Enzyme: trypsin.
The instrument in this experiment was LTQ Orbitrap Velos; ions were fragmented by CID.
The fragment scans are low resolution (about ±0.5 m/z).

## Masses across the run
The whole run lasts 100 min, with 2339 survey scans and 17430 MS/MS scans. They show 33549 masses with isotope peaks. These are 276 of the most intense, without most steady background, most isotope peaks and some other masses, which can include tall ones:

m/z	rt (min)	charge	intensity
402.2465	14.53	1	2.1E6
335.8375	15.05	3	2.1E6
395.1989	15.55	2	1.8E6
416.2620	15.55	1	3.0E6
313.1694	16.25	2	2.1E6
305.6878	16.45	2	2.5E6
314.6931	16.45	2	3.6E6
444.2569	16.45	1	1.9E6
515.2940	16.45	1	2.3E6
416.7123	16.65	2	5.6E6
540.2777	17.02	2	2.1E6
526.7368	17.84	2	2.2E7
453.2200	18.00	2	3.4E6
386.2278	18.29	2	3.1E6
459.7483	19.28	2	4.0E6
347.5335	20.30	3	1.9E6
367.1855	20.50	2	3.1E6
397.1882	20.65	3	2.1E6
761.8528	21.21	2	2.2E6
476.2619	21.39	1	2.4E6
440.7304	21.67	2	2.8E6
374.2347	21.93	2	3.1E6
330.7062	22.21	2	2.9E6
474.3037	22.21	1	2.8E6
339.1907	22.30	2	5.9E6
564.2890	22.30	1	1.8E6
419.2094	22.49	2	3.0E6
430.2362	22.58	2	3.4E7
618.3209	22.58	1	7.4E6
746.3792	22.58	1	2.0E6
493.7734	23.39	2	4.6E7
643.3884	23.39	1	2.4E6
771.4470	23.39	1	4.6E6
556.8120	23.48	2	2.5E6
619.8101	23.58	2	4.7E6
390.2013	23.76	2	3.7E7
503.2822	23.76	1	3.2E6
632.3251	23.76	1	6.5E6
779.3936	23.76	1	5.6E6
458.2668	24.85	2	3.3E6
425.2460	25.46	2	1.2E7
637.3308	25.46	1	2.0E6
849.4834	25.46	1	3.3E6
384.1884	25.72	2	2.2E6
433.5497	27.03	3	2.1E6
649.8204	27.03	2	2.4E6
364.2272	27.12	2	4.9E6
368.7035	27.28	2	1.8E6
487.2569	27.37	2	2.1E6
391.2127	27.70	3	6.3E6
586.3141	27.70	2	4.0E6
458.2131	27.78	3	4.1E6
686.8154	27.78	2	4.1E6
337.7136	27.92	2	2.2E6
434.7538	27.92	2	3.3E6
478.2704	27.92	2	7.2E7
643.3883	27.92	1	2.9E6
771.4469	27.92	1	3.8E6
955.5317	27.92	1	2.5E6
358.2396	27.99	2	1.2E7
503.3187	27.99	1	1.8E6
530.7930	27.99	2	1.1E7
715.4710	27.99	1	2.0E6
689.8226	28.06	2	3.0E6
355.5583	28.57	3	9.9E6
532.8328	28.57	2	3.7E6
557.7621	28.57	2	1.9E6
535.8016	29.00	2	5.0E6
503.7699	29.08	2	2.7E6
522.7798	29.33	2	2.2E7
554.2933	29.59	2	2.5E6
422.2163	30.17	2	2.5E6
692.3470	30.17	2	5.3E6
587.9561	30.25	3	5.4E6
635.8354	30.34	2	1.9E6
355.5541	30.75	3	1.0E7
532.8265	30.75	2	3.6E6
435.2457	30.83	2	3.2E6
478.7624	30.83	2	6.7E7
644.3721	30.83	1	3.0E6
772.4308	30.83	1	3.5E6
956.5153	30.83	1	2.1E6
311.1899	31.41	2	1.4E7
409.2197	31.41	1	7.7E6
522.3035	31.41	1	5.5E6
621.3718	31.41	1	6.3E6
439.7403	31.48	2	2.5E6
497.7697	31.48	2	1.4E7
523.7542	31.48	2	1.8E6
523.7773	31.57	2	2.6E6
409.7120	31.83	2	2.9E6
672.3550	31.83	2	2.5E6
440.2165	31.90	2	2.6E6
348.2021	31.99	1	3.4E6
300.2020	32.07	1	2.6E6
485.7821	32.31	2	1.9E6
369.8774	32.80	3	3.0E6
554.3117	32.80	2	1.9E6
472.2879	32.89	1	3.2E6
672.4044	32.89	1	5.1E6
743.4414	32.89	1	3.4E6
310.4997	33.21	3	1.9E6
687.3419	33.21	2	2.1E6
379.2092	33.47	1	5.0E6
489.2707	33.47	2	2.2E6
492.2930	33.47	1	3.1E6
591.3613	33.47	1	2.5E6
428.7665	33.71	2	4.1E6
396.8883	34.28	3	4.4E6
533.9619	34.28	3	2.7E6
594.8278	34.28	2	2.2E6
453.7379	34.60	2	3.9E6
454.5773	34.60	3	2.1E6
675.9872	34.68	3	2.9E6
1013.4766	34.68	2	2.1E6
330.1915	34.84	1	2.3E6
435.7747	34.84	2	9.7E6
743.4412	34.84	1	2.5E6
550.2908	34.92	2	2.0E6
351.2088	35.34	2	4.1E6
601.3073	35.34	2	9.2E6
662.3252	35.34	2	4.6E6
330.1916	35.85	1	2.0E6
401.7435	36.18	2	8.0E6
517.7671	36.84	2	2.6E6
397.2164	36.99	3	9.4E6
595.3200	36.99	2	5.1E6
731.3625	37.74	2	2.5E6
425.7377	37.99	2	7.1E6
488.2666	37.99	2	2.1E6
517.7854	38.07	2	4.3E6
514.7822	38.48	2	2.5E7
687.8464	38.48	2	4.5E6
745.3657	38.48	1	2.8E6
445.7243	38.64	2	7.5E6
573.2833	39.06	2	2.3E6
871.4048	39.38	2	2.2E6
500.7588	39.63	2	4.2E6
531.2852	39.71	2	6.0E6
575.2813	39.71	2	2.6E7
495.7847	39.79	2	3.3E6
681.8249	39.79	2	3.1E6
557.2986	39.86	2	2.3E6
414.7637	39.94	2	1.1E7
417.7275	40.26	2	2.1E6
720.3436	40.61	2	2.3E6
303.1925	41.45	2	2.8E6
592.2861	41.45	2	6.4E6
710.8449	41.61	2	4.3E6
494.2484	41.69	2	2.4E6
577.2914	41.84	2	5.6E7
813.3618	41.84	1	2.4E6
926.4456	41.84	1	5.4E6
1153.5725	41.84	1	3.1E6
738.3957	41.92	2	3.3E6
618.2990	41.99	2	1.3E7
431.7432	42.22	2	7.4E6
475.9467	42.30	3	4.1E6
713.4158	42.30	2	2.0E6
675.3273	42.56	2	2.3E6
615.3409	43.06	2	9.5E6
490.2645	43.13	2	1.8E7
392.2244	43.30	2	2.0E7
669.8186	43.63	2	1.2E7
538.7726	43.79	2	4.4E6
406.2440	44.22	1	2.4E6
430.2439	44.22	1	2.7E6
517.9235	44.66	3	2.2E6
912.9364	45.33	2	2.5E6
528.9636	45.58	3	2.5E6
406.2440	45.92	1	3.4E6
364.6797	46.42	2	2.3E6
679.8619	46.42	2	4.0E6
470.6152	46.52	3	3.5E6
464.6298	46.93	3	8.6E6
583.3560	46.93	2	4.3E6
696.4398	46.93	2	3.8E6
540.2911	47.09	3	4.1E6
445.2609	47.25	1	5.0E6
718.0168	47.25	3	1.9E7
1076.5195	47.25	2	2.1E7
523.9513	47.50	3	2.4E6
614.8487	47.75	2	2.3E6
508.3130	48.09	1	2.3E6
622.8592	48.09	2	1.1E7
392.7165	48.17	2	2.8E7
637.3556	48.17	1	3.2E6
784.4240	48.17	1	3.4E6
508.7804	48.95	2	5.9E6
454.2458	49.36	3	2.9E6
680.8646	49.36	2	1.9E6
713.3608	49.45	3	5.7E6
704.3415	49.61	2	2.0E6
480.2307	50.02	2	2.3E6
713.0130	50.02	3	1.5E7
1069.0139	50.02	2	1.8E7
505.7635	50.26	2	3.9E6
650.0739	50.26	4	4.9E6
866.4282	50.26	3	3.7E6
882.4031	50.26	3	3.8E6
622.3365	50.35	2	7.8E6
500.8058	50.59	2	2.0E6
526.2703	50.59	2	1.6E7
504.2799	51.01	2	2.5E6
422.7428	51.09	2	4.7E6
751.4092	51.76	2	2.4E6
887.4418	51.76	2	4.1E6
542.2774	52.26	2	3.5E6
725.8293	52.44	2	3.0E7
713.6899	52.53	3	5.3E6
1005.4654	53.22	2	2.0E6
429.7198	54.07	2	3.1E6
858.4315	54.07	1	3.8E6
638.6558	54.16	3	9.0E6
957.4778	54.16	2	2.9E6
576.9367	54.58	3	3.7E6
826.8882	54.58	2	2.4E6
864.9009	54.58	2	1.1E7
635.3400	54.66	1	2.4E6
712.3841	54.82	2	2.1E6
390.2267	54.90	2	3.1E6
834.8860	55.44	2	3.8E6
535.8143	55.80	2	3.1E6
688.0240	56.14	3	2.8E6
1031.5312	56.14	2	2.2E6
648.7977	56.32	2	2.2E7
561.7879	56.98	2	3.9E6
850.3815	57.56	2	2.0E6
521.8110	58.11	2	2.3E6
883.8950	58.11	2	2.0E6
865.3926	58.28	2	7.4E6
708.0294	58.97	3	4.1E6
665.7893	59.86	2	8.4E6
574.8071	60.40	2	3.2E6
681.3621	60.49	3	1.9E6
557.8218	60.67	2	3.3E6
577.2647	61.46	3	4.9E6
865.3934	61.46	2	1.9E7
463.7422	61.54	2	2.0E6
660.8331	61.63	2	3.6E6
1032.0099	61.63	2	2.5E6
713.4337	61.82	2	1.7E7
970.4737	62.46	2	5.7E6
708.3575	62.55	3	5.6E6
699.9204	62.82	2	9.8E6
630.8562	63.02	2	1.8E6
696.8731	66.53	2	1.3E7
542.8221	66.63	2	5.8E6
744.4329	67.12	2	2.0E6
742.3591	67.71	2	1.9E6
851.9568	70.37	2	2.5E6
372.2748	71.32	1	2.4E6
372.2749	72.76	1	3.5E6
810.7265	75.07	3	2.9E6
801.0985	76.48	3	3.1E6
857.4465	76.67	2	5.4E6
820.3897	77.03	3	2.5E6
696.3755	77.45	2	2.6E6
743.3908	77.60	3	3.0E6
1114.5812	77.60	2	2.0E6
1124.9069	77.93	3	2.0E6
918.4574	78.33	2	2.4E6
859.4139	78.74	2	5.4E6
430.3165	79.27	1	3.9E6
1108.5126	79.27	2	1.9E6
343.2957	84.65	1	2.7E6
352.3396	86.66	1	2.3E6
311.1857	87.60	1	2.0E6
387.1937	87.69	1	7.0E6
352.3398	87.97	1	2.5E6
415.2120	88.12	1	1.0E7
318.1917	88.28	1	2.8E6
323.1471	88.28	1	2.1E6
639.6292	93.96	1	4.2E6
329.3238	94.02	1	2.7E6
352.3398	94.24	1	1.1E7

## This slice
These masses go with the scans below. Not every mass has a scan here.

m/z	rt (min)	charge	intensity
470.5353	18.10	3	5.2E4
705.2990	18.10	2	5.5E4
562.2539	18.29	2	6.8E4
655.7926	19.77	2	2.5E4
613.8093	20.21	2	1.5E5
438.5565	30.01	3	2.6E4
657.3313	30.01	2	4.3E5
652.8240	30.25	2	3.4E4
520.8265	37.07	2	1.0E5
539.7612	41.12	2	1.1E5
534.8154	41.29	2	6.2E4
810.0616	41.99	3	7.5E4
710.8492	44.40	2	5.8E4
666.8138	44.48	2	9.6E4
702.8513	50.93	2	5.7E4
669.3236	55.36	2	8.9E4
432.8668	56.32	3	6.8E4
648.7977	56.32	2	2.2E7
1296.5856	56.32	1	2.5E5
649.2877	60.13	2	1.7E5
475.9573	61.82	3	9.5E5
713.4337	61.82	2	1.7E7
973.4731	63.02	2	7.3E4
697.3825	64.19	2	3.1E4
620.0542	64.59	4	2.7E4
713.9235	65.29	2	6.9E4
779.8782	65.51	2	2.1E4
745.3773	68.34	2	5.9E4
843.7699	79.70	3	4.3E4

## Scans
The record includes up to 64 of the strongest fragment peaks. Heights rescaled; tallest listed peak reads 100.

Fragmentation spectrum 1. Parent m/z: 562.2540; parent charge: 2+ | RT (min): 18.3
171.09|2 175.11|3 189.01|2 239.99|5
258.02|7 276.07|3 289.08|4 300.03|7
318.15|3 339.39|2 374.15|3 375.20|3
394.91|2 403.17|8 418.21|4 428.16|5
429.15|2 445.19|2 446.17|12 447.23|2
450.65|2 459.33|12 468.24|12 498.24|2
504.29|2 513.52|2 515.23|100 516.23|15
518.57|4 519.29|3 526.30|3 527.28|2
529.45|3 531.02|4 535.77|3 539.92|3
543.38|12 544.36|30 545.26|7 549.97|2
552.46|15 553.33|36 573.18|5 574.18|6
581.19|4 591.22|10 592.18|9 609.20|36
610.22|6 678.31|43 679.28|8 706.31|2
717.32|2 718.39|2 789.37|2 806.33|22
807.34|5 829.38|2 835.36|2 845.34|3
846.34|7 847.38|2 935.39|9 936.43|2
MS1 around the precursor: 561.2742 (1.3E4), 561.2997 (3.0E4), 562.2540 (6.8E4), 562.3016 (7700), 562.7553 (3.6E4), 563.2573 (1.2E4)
Assignment: STEQYPENR (very high, 99%)
Assignments: b2-H2O at 171.09; y1 at 175.11; y2 at 289.08; b3-H2O at 300.03; b3 at 318.15; y3 at 418.21; b4-H2O at 428.16; b4 at 446.17; b4 isotope at 447.23; y7-H2O++ at 459.33; y7++ at 468.24; y4 at 515.23; y4 isotope at 516.23; parent-H2O++ at 553.33; a5 at 581.19; b5-H2O at 591.22; b5 at 609.20; b5 isotope at 610.22; y5 at 678.31; y5 isotope at 679.28; b6 at 706.31; y6 at 806.33; b7 at 835.36; y7 at 935.39; y7 isotope at 936.43

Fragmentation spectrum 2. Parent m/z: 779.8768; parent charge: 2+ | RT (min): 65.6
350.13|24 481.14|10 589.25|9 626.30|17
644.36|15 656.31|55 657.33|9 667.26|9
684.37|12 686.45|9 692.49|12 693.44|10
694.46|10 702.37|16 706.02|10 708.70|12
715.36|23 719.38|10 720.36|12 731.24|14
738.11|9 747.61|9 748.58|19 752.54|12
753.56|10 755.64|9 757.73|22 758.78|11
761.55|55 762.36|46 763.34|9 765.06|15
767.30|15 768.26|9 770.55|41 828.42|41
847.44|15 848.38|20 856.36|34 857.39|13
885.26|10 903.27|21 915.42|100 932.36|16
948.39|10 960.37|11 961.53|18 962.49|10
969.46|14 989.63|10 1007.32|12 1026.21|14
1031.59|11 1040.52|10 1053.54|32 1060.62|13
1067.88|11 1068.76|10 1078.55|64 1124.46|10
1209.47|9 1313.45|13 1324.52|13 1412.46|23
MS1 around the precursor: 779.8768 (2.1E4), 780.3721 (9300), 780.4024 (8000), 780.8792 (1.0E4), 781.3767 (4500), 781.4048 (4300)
Assignment: SFDMYSGDPSLLVK (very high, 99%)
Assignments: b3 at 350.13; b4 at 481.14; y6 at 656.31; y6 isotope at 657.33; b6 at 731.24; parent-H2O++ at 770.55; y8 at 828.42; b8-H2O at 885.26; b8 at 903.27; y9 at 915.42; y10 at 1078.55; y11 at 1209.47; b12 at 1313.45; y12 at 1324.52; b13 at 1412.46

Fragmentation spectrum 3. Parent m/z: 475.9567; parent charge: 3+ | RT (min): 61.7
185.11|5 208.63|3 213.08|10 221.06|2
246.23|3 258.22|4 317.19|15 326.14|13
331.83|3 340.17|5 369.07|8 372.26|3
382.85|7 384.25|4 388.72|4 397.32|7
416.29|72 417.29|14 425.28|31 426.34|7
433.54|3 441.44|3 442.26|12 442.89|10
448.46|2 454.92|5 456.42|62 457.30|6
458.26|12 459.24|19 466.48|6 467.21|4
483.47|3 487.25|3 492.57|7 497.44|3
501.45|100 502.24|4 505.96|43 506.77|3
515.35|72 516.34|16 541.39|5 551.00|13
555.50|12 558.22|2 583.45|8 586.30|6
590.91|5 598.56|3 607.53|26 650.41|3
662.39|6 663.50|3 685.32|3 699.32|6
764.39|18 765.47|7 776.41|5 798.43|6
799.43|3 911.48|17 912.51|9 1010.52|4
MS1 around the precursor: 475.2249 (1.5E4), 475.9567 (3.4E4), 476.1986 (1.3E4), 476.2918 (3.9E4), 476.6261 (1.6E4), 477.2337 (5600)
Assignment: VLIVPQNFVVAAR (very high, 99%)
Assignments: a2 at 185.11; y4++ at 208.63; b2 at 213.08; y2 at 246.23; y3 at 317.19; b3 or b6++ at 326.14; y6++ at 331.83; b7++ at 382.85; y7++ at 388.72; a4 at 397.32; y4 at 416.29; y4 isotope at 417.29; b4 at 425.28; b4 isotope at 426.34; b8++ at 456.42; y9++ at 501.45; b9++ at 505.96; y5 at 515.35; y5 isotope at 516.34; y10++ at 551.00; b10++ at 555.50; b11++ at 590.91; y11++ at 607.53; b6 at 650.41; y6 at 662.39; y6 isotope at 663.50; b7 at 764.39; b7 isotope at 765.47; y7 at 776.41; b8 at 911.48; b8 isotope at 912.51; b9 at 1010.52

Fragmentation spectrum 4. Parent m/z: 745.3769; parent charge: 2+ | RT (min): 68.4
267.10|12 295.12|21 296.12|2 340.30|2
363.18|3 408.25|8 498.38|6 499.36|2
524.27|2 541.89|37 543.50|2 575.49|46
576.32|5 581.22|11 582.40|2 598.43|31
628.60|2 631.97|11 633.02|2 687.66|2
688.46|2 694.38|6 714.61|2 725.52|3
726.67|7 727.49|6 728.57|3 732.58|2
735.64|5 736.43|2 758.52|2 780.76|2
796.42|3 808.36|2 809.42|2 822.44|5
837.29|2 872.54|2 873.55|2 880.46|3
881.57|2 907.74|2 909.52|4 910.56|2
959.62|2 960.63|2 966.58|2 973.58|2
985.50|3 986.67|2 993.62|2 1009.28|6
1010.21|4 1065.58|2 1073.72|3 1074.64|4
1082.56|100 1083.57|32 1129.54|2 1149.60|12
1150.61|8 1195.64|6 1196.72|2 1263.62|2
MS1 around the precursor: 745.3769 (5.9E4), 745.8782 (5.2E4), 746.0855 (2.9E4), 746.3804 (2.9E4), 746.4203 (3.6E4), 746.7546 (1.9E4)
Assignment: FFIPYQLGYGER (very high, 99%)
Assignments: a2 at 267.10; b2 at 295.12; b3 at 408.25; y4 at 524.27; y9++ at 541.89; y5 at 581.22; y5 isotope at 582.40; y10++ at 598.43; y6 at 694.38; b6 at 796.42; y7 at 822.44; b7 at 909.52; b7 isotope at 910.56; b8 at 966.58; y8 at 985.50; y8 isotope at 986.67; y9-NH3 at 1065.58; y9 at 1082.56; y9 isotope at 1083.57; y10 at 1195.64; y10 isotope at 1196.72

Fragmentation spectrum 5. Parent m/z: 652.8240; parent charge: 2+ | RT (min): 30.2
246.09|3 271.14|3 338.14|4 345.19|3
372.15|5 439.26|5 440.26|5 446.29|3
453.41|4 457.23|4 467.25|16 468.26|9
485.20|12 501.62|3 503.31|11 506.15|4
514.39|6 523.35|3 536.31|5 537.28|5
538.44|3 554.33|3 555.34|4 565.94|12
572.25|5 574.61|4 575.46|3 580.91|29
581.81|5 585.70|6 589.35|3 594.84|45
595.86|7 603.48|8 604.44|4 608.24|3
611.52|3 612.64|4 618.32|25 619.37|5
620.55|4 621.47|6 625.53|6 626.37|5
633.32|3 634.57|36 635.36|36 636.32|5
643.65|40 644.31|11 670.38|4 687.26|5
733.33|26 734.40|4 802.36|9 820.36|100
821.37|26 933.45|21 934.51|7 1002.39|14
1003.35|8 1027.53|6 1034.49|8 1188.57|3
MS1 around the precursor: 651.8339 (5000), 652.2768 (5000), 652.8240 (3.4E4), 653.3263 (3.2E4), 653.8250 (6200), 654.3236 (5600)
Assignment: VGNTLSDN[Deamidated]GTVAR (very high, 99%)
Assignments: y2 at 246.09; b3 at 271.14; y3 at 345.19; b4 at 372.15; y4 at 446.29; a5 at 457.23; b5-H2O at 467.25; b5 at 485.20; y5 at 503.31; b6-H2O at 554.33; b6-NH3 at 555.34; y11-H2O++ at 565.94; b6 at 572.25; y6 at 618.32; y6 isotope at 619.37; parent-H2O++ at 643.65; b7-NH3 at 670.38; b7 at 687.26; y7 at 733.33; y7 isotope at 734.40; b8 at 802.36; y8 at 820.36; y8 isotope at 821.37; y9 at 933.45; y9 isotope at 934.51; y10 at 1034.49; y12-NH3 at 1188.57

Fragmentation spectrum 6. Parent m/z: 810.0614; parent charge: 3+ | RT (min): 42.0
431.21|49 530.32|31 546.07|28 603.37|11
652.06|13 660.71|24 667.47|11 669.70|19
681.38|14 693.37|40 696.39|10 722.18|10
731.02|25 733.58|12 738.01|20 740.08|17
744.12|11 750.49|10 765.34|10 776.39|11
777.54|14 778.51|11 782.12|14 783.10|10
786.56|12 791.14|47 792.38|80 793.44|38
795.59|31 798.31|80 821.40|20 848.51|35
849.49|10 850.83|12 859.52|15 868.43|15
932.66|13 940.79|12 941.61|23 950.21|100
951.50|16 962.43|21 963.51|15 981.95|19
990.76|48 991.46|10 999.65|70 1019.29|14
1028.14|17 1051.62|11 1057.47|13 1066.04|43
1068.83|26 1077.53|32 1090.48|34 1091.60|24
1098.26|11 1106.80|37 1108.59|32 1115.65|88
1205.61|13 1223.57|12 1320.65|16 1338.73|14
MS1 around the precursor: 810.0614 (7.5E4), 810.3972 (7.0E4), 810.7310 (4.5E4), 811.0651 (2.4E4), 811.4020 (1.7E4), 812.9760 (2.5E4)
Assignment: VVVGEHNLNQN[Deamidated]DGTEQYVGVQK (low, 50%) or VVVGEHNLN[Deamidated]QNDGTEQYVGVQK (very low, 35%) or VVVGEHNLNQ[Deamidated]NDGTEQYVGVQK (very low, 10%) or VVVGEHN[Deamidated]LNQNDGTEQYVGVQK (very low, 5%)
Assignments for the leading candidate: y4 at 431.21; y5 at 530.32; b12++ or y12-H2O++ at 660.71; y12++ at 669.70; y6 at 693.37; b14-H2O++ at 731.02; b14++ at 740.08; y14++ at 791.14; y7 at 821.40; b8 at 848.51; b8 isotope at 849.49; b16-H2O++ at 859.52; b16++ at 868.43; b17++ at 950.21; b9 at 962.43; b9 isotope at 963.51; b18++ at 999.65; b19++ at 1028.14; y9 at 1051.62; y19++ at 1066.04; b20++ at 1077.53; b10 at 1090.48; b10 isotope at 1091.60; y10 at 1108.59; y20++ at 1115.65; b11 at 1205.61; y11 at 1223.57; b12 at 1320.65; y12 at 1338.73

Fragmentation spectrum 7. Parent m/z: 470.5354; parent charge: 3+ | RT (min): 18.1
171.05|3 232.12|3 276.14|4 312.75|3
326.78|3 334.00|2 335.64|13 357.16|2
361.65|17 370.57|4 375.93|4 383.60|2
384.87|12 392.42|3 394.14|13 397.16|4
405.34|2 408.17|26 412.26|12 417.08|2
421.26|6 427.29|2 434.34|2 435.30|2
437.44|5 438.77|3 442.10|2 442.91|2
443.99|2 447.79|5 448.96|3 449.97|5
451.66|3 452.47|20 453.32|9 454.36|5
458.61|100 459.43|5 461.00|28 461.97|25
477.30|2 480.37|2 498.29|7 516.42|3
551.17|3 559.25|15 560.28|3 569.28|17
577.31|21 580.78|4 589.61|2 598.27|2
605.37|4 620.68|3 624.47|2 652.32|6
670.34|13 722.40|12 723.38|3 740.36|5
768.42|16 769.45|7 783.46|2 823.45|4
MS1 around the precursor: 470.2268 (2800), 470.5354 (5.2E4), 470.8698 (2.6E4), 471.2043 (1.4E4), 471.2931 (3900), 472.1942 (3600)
Assignment: HGSDTATYDTEGR (very high, 99%)
Assignments: b7++ at 335.64; b4 at 397.16; b8-H2O++ at 408.17; y7-H2O++ at 412.26; y7++ at 421.26; b5 at 498.29; y5-H2O at 559.25; b6 at 569.28; y5 at 577.31; b7-H2O at 652.32; b7 at 670.34; y6-H2O at 722.40; y6 at 740.36

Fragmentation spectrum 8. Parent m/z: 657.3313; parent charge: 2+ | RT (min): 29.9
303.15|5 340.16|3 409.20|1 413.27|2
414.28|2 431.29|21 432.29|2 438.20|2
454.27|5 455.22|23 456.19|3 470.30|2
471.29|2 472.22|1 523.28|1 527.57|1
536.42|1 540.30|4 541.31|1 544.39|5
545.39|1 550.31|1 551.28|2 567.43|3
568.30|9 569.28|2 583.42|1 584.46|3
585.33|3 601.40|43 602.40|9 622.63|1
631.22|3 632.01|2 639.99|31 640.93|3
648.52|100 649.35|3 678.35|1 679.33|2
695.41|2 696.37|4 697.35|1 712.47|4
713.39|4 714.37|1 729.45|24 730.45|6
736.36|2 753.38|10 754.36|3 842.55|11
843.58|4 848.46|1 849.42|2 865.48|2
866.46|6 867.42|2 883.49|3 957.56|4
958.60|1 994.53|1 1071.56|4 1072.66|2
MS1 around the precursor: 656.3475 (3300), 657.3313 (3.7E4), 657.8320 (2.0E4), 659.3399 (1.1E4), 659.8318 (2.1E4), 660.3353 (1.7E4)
Assignment: QNNDLQGLQQR (very high, 99%)
Assignments: y2 at 303.15; b3-NH3 at 340.16; y3 at 431.29; y3 isotope at 432.29; b4-H2O at 454.27; b4-NH3 at 455.22; b4-NH3 isotope at 456.19; y4 at 544.39; y4 isotope at 545.39; b5-H2O at 567.43; b5-NH3 at 568.30; b5-NH3 isotope at 569.28; b5 at 585.33; y5 at 601.40; y5 isotope at 602.40; parent-H2O++ at 648.52; b6-H2O at 695.41; b6-NH3 at 696.37; b6-NH3 isotope at 697.35; y6-NH3 at 712.47; b6 at 713.39; b6 isotope at 714.37; y6 at 729.45; y6 isotope at 730.45; b7-NH3 at 753.38; b7-NH3 isotope at 754.36; y7 at 842.55; y7 isotope at 843.58; b8-NH3 at 866.46; b8-NH3 isotope at 867.42; b8 at 883.49; y8 at 957.56; y8 isotope at 958.60; y9 at 1071.56; y9 isotope at 1072.66

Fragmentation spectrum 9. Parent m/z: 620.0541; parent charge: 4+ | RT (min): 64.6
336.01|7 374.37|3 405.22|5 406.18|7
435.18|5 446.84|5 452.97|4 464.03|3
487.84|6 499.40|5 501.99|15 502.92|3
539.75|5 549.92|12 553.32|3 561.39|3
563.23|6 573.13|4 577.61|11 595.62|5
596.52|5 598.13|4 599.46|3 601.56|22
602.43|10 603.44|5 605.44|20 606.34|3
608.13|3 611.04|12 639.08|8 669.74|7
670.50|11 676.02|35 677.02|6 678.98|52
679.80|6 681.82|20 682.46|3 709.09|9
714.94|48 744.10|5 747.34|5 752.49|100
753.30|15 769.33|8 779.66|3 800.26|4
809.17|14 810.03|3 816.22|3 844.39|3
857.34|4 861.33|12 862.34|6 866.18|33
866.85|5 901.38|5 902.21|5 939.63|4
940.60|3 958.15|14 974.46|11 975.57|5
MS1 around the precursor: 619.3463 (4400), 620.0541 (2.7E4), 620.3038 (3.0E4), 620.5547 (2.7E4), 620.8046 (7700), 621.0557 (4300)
Assignment: DGYVQIANIFEETAANEKEHAK (high, 95%)
Assignments: b3 at 336.01; b4 at 435.18; y13+++ at 501.99; y10++ at 549.92; b5 at 563.23; y15+++ at 577.61; y16+++ at 601.56; y11-H2O++ at 605.44; y17+++ at 639.08; y12++ at 678.98; y19+++ at 714.94; b7 at 747.34; y13++ at 752.49; y20+++ at 769.33; y14++ at 809.17; b8 at 861.33; b8 isotope at 862.34; y15++ at 866.18; y16++ at 901.38; y17++ at 958.15; b9 at 974.46; b9 isotope at 975.57

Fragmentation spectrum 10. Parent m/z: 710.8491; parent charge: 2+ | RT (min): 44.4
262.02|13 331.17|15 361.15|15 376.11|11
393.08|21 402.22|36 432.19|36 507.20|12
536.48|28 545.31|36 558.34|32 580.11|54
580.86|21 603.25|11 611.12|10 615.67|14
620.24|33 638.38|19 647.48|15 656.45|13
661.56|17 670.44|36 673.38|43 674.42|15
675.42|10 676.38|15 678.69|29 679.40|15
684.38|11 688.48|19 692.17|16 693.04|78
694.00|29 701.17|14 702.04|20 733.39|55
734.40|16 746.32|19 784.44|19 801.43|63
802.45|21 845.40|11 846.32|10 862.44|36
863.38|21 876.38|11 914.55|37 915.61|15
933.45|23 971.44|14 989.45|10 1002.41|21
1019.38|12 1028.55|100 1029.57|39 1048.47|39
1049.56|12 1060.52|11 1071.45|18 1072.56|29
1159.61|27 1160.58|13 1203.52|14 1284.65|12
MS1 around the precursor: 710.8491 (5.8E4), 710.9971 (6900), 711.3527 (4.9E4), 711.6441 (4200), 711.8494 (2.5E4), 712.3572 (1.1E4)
Assignment: M[Oxidation]NMNLQDGVALAK (very high, 98%)
Assignments: b2 at 262.02; y3 at 331.17; b3-NH3 at 376.11; b3 at 393.08; y4 at 402.22; b4 at 507.20; y6 at 558.34; y11++ at 580.11; b5-NH3 at 603.25; b5 at 620.24; y7 at 673.38; y7 isotope at 674.42; parent-H2O++ at 702.04; y8-NH3 at 784.44; y8 at 801.43; y8 isotope at 802.45; b7-H2O at 845.40; y9 at 914.55; y9 isotope at 915.61; b9-NH3 at 1002.41; b9 at 1019.38; y10 at 1028.55; y10 isotope at 1029.57; y11 at 1159.61; y11 isotope at 1160.58; b11 at 1203.52

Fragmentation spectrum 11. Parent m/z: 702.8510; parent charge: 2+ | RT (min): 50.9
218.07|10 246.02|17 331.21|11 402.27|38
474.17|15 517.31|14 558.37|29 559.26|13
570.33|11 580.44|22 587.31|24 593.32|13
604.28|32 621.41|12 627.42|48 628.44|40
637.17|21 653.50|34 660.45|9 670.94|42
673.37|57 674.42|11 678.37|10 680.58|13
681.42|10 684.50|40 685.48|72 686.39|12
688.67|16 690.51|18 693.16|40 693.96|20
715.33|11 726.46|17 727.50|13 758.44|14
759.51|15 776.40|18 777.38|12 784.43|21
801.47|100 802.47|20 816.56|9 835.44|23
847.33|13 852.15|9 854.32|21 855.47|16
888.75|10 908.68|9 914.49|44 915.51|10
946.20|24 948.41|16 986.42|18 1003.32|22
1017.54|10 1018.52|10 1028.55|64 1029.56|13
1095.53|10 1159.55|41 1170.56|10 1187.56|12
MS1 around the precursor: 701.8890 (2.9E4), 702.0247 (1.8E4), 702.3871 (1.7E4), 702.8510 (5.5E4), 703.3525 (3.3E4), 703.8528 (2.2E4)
Against scan 10, this peptide measures about 16.00 Da lighter. Recurring here: that scan's y4, y6, y7, y8, y9, y10, y11 and y11++. Moved by the same mass: that scan's b2 to 246.02, b5 to 604.28, b9 to 1003.32, b11 to 1187.56.
Assignment: MNMNLQDGVALAK (very high, 99%)
Assignments: a2 or y2 at 218.07; b2 at 246.02; y3 at 331.21; y4 at 402.27; b4-NH3 at 474.17; y6 at 558.37; y6 isotope at 559.26; y11++ at 580.44; b5-NH3 at 587.31; b5 at 604.28; y7 at 673.37; y7 isotope at 674.42; b6-NH3 at 715.33; y8-NH3 at 784.43; y8 at 801.47; y8 isotope at 802.47; b7 at 847.33; y9 at 914.49; y9 isotope at 915.51; b9-NH3 at 986.42; b9 at 1003.32; y10 at 1028.55; y10 isotope at 1029.56; y11 at 1159.55; b11-NH3 at 1170.56; b11 at 1187.56

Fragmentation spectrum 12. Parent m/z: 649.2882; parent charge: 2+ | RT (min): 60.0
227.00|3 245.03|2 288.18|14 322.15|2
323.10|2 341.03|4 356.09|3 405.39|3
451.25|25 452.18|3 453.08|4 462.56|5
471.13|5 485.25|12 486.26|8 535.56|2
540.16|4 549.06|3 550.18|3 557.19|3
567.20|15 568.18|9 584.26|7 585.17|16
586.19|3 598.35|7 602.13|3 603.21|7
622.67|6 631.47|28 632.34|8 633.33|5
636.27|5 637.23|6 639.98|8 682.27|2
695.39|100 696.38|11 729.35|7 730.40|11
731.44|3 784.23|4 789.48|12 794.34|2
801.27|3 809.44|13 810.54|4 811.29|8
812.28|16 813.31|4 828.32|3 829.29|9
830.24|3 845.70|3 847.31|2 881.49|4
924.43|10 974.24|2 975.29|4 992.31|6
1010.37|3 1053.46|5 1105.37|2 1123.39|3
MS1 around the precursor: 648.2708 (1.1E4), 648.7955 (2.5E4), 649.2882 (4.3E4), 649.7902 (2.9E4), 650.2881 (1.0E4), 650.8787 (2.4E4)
Assignment: EDEN[Deamidated]NPFYLR (high, 90%) or EDENN[Deamidated]PFYLR (very low, 10%)
Assignments for the leading candidate: b2-H2O at 227.00; b2 at 245.03; y2 at 288.18; b3-H2O at 356.09; y3 at 451.25; y3 isotope at 452.18; b4-H2O at 471.13; b5-H2O at 585.17; y4 at 598.35; b5 at 603.21; b6-H2O at 682.27; y5 at 695.39; y5 isotope at 696.38; y6 at 809.44; y6 isotope at 810.54; b7-H2O at 829.29; b7 at 847.31; y7 at 924.43; b8-H2O at 992.31; b8 at 1010.37; y8 at 1053.46; b9-H2O at 1105.37; b9 at 1123.39

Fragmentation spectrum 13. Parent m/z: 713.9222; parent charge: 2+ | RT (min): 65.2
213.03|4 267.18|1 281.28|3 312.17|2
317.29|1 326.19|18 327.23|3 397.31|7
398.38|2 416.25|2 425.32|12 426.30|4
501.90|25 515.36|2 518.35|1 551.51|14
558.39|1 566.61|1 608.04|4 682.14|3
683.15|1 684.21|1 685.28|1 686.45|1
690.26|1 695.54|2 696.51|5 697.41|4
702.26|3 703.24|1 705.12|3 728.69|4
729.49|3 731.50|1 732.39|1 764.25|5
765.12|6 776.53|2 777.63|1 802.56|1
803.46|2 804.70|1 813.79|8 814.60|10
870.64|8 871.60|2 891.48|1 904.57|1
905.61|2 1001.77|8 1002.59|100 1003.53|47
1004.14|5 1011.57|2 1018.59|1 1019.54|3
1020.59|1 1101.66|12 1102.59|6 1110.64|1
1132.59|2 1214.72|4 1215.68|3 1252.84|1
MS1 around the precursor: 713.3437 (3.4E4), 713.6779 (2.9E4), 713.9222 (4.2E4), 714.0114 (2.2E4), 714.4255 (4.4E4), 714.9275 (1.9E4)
Relative to scan 3, the neutral mass is about 0.98 Da heavier. The peaks in common include scan 3's b2, b4, y4, y5 and y9++.
Assignment: VLIVPQN[Deamidated]FVVAAR (moderate, 70%) or VLIVPQ[Deamidated]NFVVAAR (very low, 30%)
Assignments for the leading candidate: b2 at 213.03; b3 at 326.19; a4 at 397.31; y4 at 416.25; b4 at 425.32; b4 isotope at 426.30; y9++ at 501.90; y5 at 515.36; y10++ at 551.51; y11++ at 608.04; parent-H2O++ at 705.12; y8 at 905.61; y9 at 1002.59; y9 isotope at 1003.53; b9 at 1011.57; y10 at 1101.66; y10 isotope at 1102.59; b10 at 1110.64; y11 at 1214.72; y11 isotope at 1215.68

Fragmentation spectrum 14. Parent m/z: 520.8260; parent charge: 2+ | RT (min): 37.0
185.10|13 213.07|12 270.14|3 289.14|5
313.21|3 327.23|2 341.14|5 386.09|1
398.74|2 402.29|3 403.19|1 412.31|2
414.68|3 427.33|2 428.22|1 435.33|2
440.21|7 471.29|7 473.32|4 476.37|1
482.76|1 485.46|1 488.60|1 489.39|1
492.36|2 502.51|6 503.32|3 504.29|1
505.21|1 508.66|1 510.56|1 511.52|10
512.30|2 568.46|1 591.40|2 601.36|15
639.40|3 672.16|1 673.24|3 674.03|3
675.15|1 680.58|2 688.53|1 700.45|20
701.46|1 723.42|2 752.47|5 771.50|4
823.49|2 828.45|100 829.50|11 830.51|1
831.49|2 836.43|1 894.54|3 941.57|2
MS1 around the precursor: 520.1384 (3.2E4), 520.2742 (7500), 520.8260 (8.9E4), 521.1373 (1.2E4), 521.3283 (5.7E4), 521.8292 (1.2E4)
Assignment: VIGAVQAIAAK (very high, 99%)
Assignments: a2 at 185.10; b2 at 213.07; b3 at 270.14; y3 at 289.14; a4 at 313.21; b4 at 341.14; y4 at 402.29; y4 isotope at 403.19; a5 at 412.31; y9++ at 414.68; b5 at 440.21; y10++ at 471.29; y5 at 473.32; parent-H2O++ at 511.52; y6 at 601.36; b7 at 639.40; y7 at 700.45; y7 isotope at 701.46; b8 at 752.47; y8 at 771.50; b9 at 823.49; y9 at 828.45; y9 isotope at 829.50; b10 at 894.54

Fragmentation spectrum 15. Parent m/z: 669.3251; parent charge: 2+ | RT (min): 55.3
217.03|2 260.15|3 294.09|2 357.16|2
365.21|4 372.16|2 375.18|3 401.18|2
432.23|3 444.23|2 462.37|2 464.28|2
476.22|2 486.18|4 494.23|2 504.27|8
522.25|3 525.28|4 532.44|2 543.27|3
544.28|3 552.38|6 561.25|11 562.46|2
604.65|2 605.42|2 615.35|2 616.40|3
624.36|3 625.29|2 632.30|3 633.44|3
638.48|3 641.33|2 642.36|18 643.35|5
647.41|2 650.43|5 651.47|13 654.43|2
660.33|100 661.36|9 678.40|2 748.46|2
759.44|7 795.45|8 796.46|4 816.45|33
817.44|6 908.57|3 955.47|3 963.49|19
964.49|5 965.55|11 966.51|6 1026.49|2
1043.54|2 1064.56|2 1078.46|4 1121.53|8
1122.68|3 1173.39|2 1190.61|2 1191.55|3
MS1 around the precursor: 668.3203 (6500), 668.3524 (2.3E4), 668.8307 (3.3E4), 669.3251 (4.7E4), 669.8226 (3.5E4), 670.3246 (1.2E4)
Assignment: SEGTFGVPMGDLK (very high, 99%)
Assignments: y2 at 260.15; b4-H2O at 357.16; y4 at 432.23; b5-H2O at 504.27; b5 at 522.25; b6-H2O or y11++ at 561.25; y6-H2O at 642.36; b7 at 678.40; y7 at 759.44; y8 at 816.45; y8 isotope at 817.44; y9 at 963.49; y9 isotope at 964.49; y10 at 1064.56; b11 at 1078.46; y11 at 1121.53; y11 isotope at 1122.68; b12 at 1191.55

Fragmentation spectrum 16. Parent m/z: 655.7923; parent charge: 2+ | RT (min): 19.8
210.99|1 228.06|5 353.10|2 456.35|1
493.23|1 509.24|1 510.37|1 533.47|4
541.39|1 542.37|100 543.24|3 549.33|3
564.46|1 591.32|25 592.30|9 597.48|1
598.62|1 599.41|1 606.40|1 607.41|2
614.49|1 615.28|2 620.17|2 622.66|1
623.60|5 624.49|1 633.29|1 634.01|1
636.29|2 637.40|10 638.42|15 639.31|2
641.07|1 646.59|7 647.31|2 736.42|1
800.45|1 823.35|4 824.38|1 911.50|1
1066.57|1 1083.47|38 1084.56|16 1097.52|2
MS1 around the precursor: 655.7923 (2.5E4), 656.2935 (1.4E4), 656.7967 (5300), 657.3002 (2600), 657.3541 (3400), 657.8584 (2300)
Assignment: VQPYSENGM[Oxidation]NR (very high, 99%)
Assignments: b2 at 228.06; y9-H2O++ at 533.47; y9++ at 542.37; y7 at 823.35; y7 isotope at 824.38; y9 at 1083.47; y9 isotope at 1084.56

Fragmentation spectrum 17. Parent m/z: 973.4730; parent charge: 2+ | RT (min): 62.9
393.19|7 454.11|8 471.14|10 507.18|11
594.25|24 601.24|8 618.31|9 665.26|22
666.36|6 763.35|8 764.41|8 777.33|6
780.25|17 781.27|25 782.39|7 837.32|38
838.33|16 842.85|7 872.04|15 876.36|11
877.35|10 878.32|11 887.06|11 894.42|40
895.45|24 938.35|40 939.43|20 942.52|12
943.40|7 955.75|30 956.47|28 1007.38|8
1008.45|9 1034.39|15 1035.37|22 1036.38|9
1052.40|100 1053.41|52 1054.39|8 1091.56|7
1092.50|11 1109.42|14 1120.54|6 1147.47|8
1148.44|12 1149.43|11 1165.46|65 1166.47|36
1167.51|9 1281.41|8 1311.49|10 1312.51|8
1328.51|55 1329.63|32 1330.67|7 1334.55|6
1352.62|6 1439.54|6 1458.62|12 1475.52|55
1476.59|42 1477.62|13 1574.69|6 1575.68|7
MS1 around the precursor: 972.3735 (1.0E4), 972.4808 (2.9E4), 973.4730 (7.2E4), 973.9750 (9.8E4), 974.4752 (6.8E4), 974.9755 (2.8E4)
Assignment: GVSQVFYLNTGDASNFAR (very high, 99%)
Assignments: y3 at 393.19; b5-NH3 at 454.11; b5 at 471.14; y4 at 507.18; y5 at 594.25; b6-NH3 at 601.24; b6 at 618.31; y6 at 665.26; y6 isotope at 666.36; y7 at 780.25; b7 at 781.27; b7 isotope at 782.39; y8 at 837.32; y8 isotope at 838.33; y15-H2O++ at 842.85; b8-H2O at 876.36; b8 at 894.42; y9 at 938.35; y9 isotope at 939.43; b9 at 1008.45; y10-H2O at 1034.39; y10-NH3 at 1035.37; y10-NH3 isotope at 1036.38; y10 at 1052.40; y10 isotope at 1053.41; b10-H2O at 1091.56; b10-NH3 at 1092.50; b10 at 1109.42; y11-H2O at 1147.47; b11-H2O or y11-NH3 at 1148.44; y11 at 1165.46; b12 at 1281.41; y12-NH3 at 1311.49; y12-NH3 isotope at 1312.51; y12 at 1328.51; y12 isotope at 1329.63; b13-H2O at 1334.55; b13 at 1352.62; b14 at 1439.54; y13-NH3 at 1458.62; y13 at 1475.52; y13 isotope at 1476.59; y14 at 1574.69

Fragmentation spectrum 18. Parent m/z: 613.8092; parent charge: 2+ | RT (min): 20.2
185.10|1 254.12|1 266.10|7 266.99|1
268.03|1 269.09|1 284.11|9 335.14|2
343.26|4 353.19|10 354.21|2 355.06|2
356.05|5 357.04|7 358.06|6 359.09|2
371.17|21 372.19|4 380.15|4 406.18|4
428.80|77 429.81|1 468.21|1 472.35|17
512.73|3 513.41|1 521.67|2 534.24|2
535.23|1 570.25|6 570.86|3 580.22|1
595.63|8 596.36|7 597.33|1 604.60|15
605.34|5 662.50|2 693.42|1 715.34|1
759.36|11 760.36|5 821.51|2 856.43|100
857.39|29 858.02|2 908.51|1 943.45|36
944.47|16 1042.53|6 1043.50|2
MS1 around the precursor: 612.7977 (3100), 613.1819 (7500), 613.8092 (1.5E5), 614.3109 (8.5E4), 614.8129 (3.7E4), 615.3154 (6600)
Assignment: SPVSPPQQSSGR (very high, 99%)
Assignments: b3-H2O at 266.10; b3 at 284.11; a4 at 343.26; b4-H2O at 353.19; b4-H2O isotope at 354.21; b4 at 371.17; b4 isotope at 372.19; y7++ at 380.15; y4 at 406.18; y8++ at 428.80; y9++ at 472.35; y10-H2O++ at 512.73; y5 at 534.24; y5 isotope at 535.23; y11++ at 570.25; parent-H2O++ at 604.60; y7 at 759.36; y7 isotope at 760.36; y8 at 856.43; y8 isotope at 857.39; y9 at 943.45; y9 isotope at 944.47; y10 at 1042.53; y10 isotope at 1043.50

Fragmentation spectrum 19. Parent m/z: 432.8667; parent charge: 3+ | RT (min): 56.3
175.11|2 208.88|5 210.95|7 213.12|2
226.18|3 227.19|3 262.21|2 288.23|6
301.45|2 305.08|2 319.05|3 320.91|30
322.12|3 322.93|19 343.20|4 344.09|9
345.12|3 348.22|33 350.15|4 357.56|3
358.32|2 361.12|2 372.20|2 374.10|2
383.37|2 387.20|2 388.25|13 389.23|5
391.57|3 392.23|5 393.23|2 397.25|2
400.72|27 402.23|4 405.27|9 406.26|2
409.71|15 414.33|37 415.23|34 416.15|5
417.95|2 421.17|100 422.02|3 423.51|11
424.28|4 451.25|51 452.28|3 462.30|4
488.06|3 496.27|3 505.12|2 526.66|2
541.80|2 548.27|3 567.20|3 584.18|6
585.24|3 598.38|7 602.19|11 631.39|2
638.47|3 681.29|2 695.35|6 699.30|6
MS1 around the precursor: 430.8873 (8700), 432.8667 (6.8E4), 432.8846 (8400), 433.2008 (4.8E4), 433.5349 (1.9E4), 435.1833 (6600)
Compared with scan 12, the neutral mass is about 0.98 Da lighter. Shared peaks include that scan's y2, y3, y4 and y5.
Assignment: EDENNPFYLR (very high, 99%)
Assignments: y2 at 288.23; y5++ at 348.22; b6++ at 350.15; y6++ at 405.27; b7++ at 423.51; y3 at 451.25; y3 isotope at 452.28; y7++ at 462.30; y4 at 598.38; b5 at 602.19; b6-H2O at 681.29; y5 at 695.35; b6 at 699.30

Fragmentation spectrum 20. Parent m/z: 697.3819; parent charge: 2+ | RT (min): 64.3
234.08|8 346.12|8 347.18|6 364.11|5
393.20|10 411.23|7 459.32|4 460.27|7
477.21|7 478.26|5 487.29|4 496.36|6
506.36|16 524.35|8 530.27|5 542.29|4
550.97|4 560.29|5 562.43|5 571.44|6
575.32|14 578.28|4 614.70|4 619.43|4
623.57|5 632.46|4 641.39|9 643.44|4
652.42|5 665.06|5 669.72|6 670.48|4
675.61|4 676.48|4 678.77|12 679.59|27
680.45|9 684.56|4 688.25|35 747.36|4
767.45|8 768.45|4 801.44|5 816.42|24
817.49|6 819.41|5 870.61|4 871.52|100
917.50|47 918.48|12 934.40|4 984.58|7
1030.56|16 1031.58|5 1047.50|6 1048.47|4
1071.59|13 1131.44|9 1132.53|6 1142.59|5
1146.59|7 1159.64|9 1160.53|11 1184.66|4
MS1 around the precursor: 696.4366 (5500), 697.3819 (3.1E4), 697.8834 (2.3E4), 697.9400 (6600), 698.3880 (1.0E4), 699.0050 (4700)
Assignment: FSELTQLDLISK (very high, 99%)
Assignments: y2 at 234.08; b3-H2O at 346.12; y3 at 347.18; b3 at 364.11; y4 at 460.27; b4 at 477.21; b5-H2O at 560.29; y5 at 575.32; b5 at 578.28; b7-H2O at 801.44; y7 at 816.42; y7 isotope at 817.49; b7 at 819.41; y8 at 917.50; y8 isotope at 918.48; b8 at 934.40; y9 at 1030.56; y9 isotope at 1031.58; b9 at 1047.50; b9 isotope at 1048.47; y10 at 1159.64; b10 at 1160.53

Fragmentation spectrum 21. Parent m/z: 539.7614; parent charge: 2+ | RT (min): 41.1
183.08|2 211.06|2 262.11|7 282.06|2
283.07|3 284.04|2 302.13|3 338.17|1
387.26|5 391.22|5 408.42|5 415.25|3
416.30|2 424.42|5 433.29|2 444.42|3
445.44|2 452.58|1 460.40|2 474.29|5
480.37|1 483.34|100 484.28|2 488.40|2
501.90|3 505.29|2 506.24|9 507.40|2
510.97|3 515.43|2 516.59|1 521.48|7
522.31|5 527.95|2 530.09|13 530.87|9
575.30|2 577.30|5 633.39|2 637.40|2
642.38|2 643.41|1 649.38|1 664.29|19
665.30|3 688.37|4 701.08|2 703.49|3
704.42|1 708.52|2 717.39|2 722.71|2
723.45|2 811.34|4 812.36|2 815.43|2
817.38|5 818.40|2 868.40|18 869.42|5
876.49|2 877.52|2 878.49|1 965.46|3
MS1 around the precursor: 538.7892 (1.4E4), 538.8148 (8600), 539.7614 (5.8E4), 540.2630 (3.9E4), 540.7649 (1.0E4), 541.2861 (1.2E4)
Assignment: LPGFSADESR (very high, 99%)
Assignments: y2 at 262.11; a4 at 387.26; y3 at 391.22; b4 at 415.25; y9++ at 483.34; y4 at 506.24; y4 isotope at 507.40; y5 at 577.30; y6 at 664.29; y6 isotope at 665.30; b7 at 688.37; y7 at 811.34; y7 isotope at 812.36; b8 at 817.38; b8 isotope at 818.40; y8 at 868.40; y8 isotope at 869.42; y9 at 965.46

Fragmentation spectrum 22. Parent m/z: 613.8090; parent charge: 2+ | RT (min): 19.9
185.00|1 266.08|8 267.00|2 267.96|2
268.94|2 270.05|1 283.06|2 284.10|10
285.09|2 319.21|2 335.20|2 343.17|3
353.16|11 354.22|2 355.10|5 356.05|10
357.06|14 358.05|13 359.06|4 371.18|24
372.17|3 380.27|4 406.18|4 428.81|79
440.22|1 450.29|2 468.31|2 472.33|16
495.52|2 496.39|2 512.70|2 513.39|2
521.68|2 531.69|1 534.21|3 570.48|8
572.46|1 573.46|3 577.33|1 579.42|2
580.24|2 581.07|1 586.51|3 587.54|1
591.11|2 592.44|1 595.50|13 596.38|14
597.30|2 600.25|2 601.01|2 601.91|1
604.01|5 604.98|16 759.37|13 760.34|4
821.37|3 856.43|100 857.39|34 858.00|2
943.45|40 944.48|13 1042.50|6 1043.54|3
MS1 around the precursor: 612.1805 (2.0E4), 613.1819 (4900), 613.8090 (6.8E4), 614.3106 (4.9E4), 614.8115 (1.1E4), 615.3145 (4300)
Same precursor as scan 18 and at about the same time. The peaks in common include scan 18's y7, y7++, y8, y8++, y9, y9++, y10 and y11++.
Assignment: SPVSPPQQSSGR (very high, 99%)
Assignments: b3-H2O at 266.08; b3 at 284.10; y3 at 319.21; a4 at 343.17; b4-H2O at 353.16; b4-H2O isotope at 354.22; b4 at 371.18; b4 isotope at 372.17; y7++ at 380.27; y4 at 406.18; y8++ at 428.81; y9++ at 472.33; y10++ at 521.68; y5 at 534.21; y11++ at 570.48; parent-H2O++ at 604.98; y7 at 759.37; y7 isotope at 760.34; b8 at 821.37; y8 at 856.43; y8 isotope at 857.39; y9 at 943.45; y9 isotope at 944.48; y10 at 1042.50; y10 isotope at 1043.54

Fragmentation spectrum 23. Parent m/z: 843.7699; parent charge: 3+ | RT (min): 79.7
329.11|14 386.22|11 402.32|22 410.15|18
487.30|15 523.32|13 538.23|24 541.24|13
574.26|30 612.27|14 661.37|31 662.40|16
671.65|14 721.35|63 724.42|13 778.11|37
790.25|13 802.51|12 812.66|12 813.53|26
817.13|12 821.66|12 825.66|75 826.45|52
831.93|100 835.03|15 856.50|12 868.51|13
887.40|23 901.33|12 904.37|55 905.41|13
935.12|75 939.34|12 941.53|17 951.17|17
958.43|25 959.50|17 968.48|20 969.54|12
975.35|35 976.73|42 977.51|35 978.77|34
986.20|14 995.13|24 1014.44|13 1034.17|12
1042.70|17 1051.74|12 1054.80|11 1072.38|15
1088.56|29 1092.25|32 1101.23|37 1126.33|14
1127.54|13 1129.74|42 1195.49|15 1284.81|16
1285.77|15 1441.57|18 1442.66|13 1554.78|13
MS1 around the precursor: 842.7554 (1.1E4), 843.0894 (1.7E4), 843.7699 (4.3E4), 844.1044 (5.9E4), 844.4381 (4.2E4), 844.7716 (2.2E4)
Assignment: ELNALAEQVVQFVLANESSTGGPR (very high, 99%)
Assignments: y3 or a3 at 329.11; y4 at 386.22; b4-H2O at 410.15; y5 at 487.30; b5-H2O at 523.32; b5 at 541.24; y6 at 574.26; b6 at 612.27; y7 at 661.37; y7 isotope at 662.40; b13++ at 721.35; b7-NH3 at 724.42; b14++ at 778.11; y8 at 790.25; b15++ at 813.53; y9-NH3 at 887.40; y9 at 904.37; y9 isotope at 905.41; b17++ at 935.12; y10-NH3 at 958.43; b9 at 968.48; b9 isotope at 969.54; y10 at 975.35; b18++ at 978.77; y19++ at 995.13; y20-H2O++ at 1042.70; y20++ at 1051.74; b20++ at 1072.38; y11 at 1088.56; b21-H2O++ at 1092.25; b21++ at 1101.23; b22++ at 1129.74; b11 at 1195.49; b14 at 1554.78

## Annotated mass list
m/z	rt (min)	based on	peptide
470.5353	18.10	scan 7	HGSDTATYDTEGR
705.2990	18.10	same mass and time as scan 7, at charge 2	HGSDTATYDTEGR
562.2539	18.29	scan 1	STEQYPENR
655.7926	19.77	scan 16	VQPYSENGM[Oxidation]NR
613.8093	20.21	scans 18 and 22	SPVSPPQQSSGR
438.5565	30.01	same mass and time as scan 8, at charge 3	QNNDLQGLQQR
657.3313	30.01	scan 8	QNNDLQGLQQR
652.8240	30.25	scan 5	VGNTLSDN[Deamidated]GTVAR
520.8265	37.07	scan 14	VIGAVQAIAAK
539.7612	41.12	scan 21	LPGFSADESR
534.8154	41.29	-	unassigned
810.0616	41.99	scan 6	VVVGEHNLNQN[Deamidated]DGTEQYVGVQK (site uncertain)
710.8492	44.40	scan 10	M[Oxidation]NMNLQDGVALAK
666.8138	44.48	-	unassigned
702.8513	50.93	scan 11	MNMNLQDGVALAK
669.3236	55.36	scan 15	SEGTFGVPMGDLK
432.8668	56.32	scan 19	EDENNPFYLR
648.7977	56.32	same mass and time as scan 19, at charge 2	EDENNPFYLR
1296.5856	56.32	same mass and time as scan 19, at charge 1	EDENNPFYLR
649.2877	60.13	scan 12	EDEN[Deamidated]NPFYLR (site uncertain)
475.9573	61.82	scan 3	VLIVPQNFVVAAR
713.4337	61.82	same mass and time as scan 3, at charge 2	VLIVPQNFVVAAR
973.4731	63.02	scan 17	GVSQVFYLNTGDASNFAR
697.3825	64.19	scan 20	FSELTQLDLISK
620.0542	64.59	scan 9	DGYVQIANIFEETAANEKEHAK
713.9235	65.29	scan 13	VLIVPQN[Deamidated]FVVAAR (site uncertain)
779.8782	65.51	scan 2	SFDMYSGDPSLLVK
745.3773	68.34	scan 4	FFIPYQLGYGER
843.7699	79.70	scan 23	ELNALAEQVVQFVLANESSTGGPR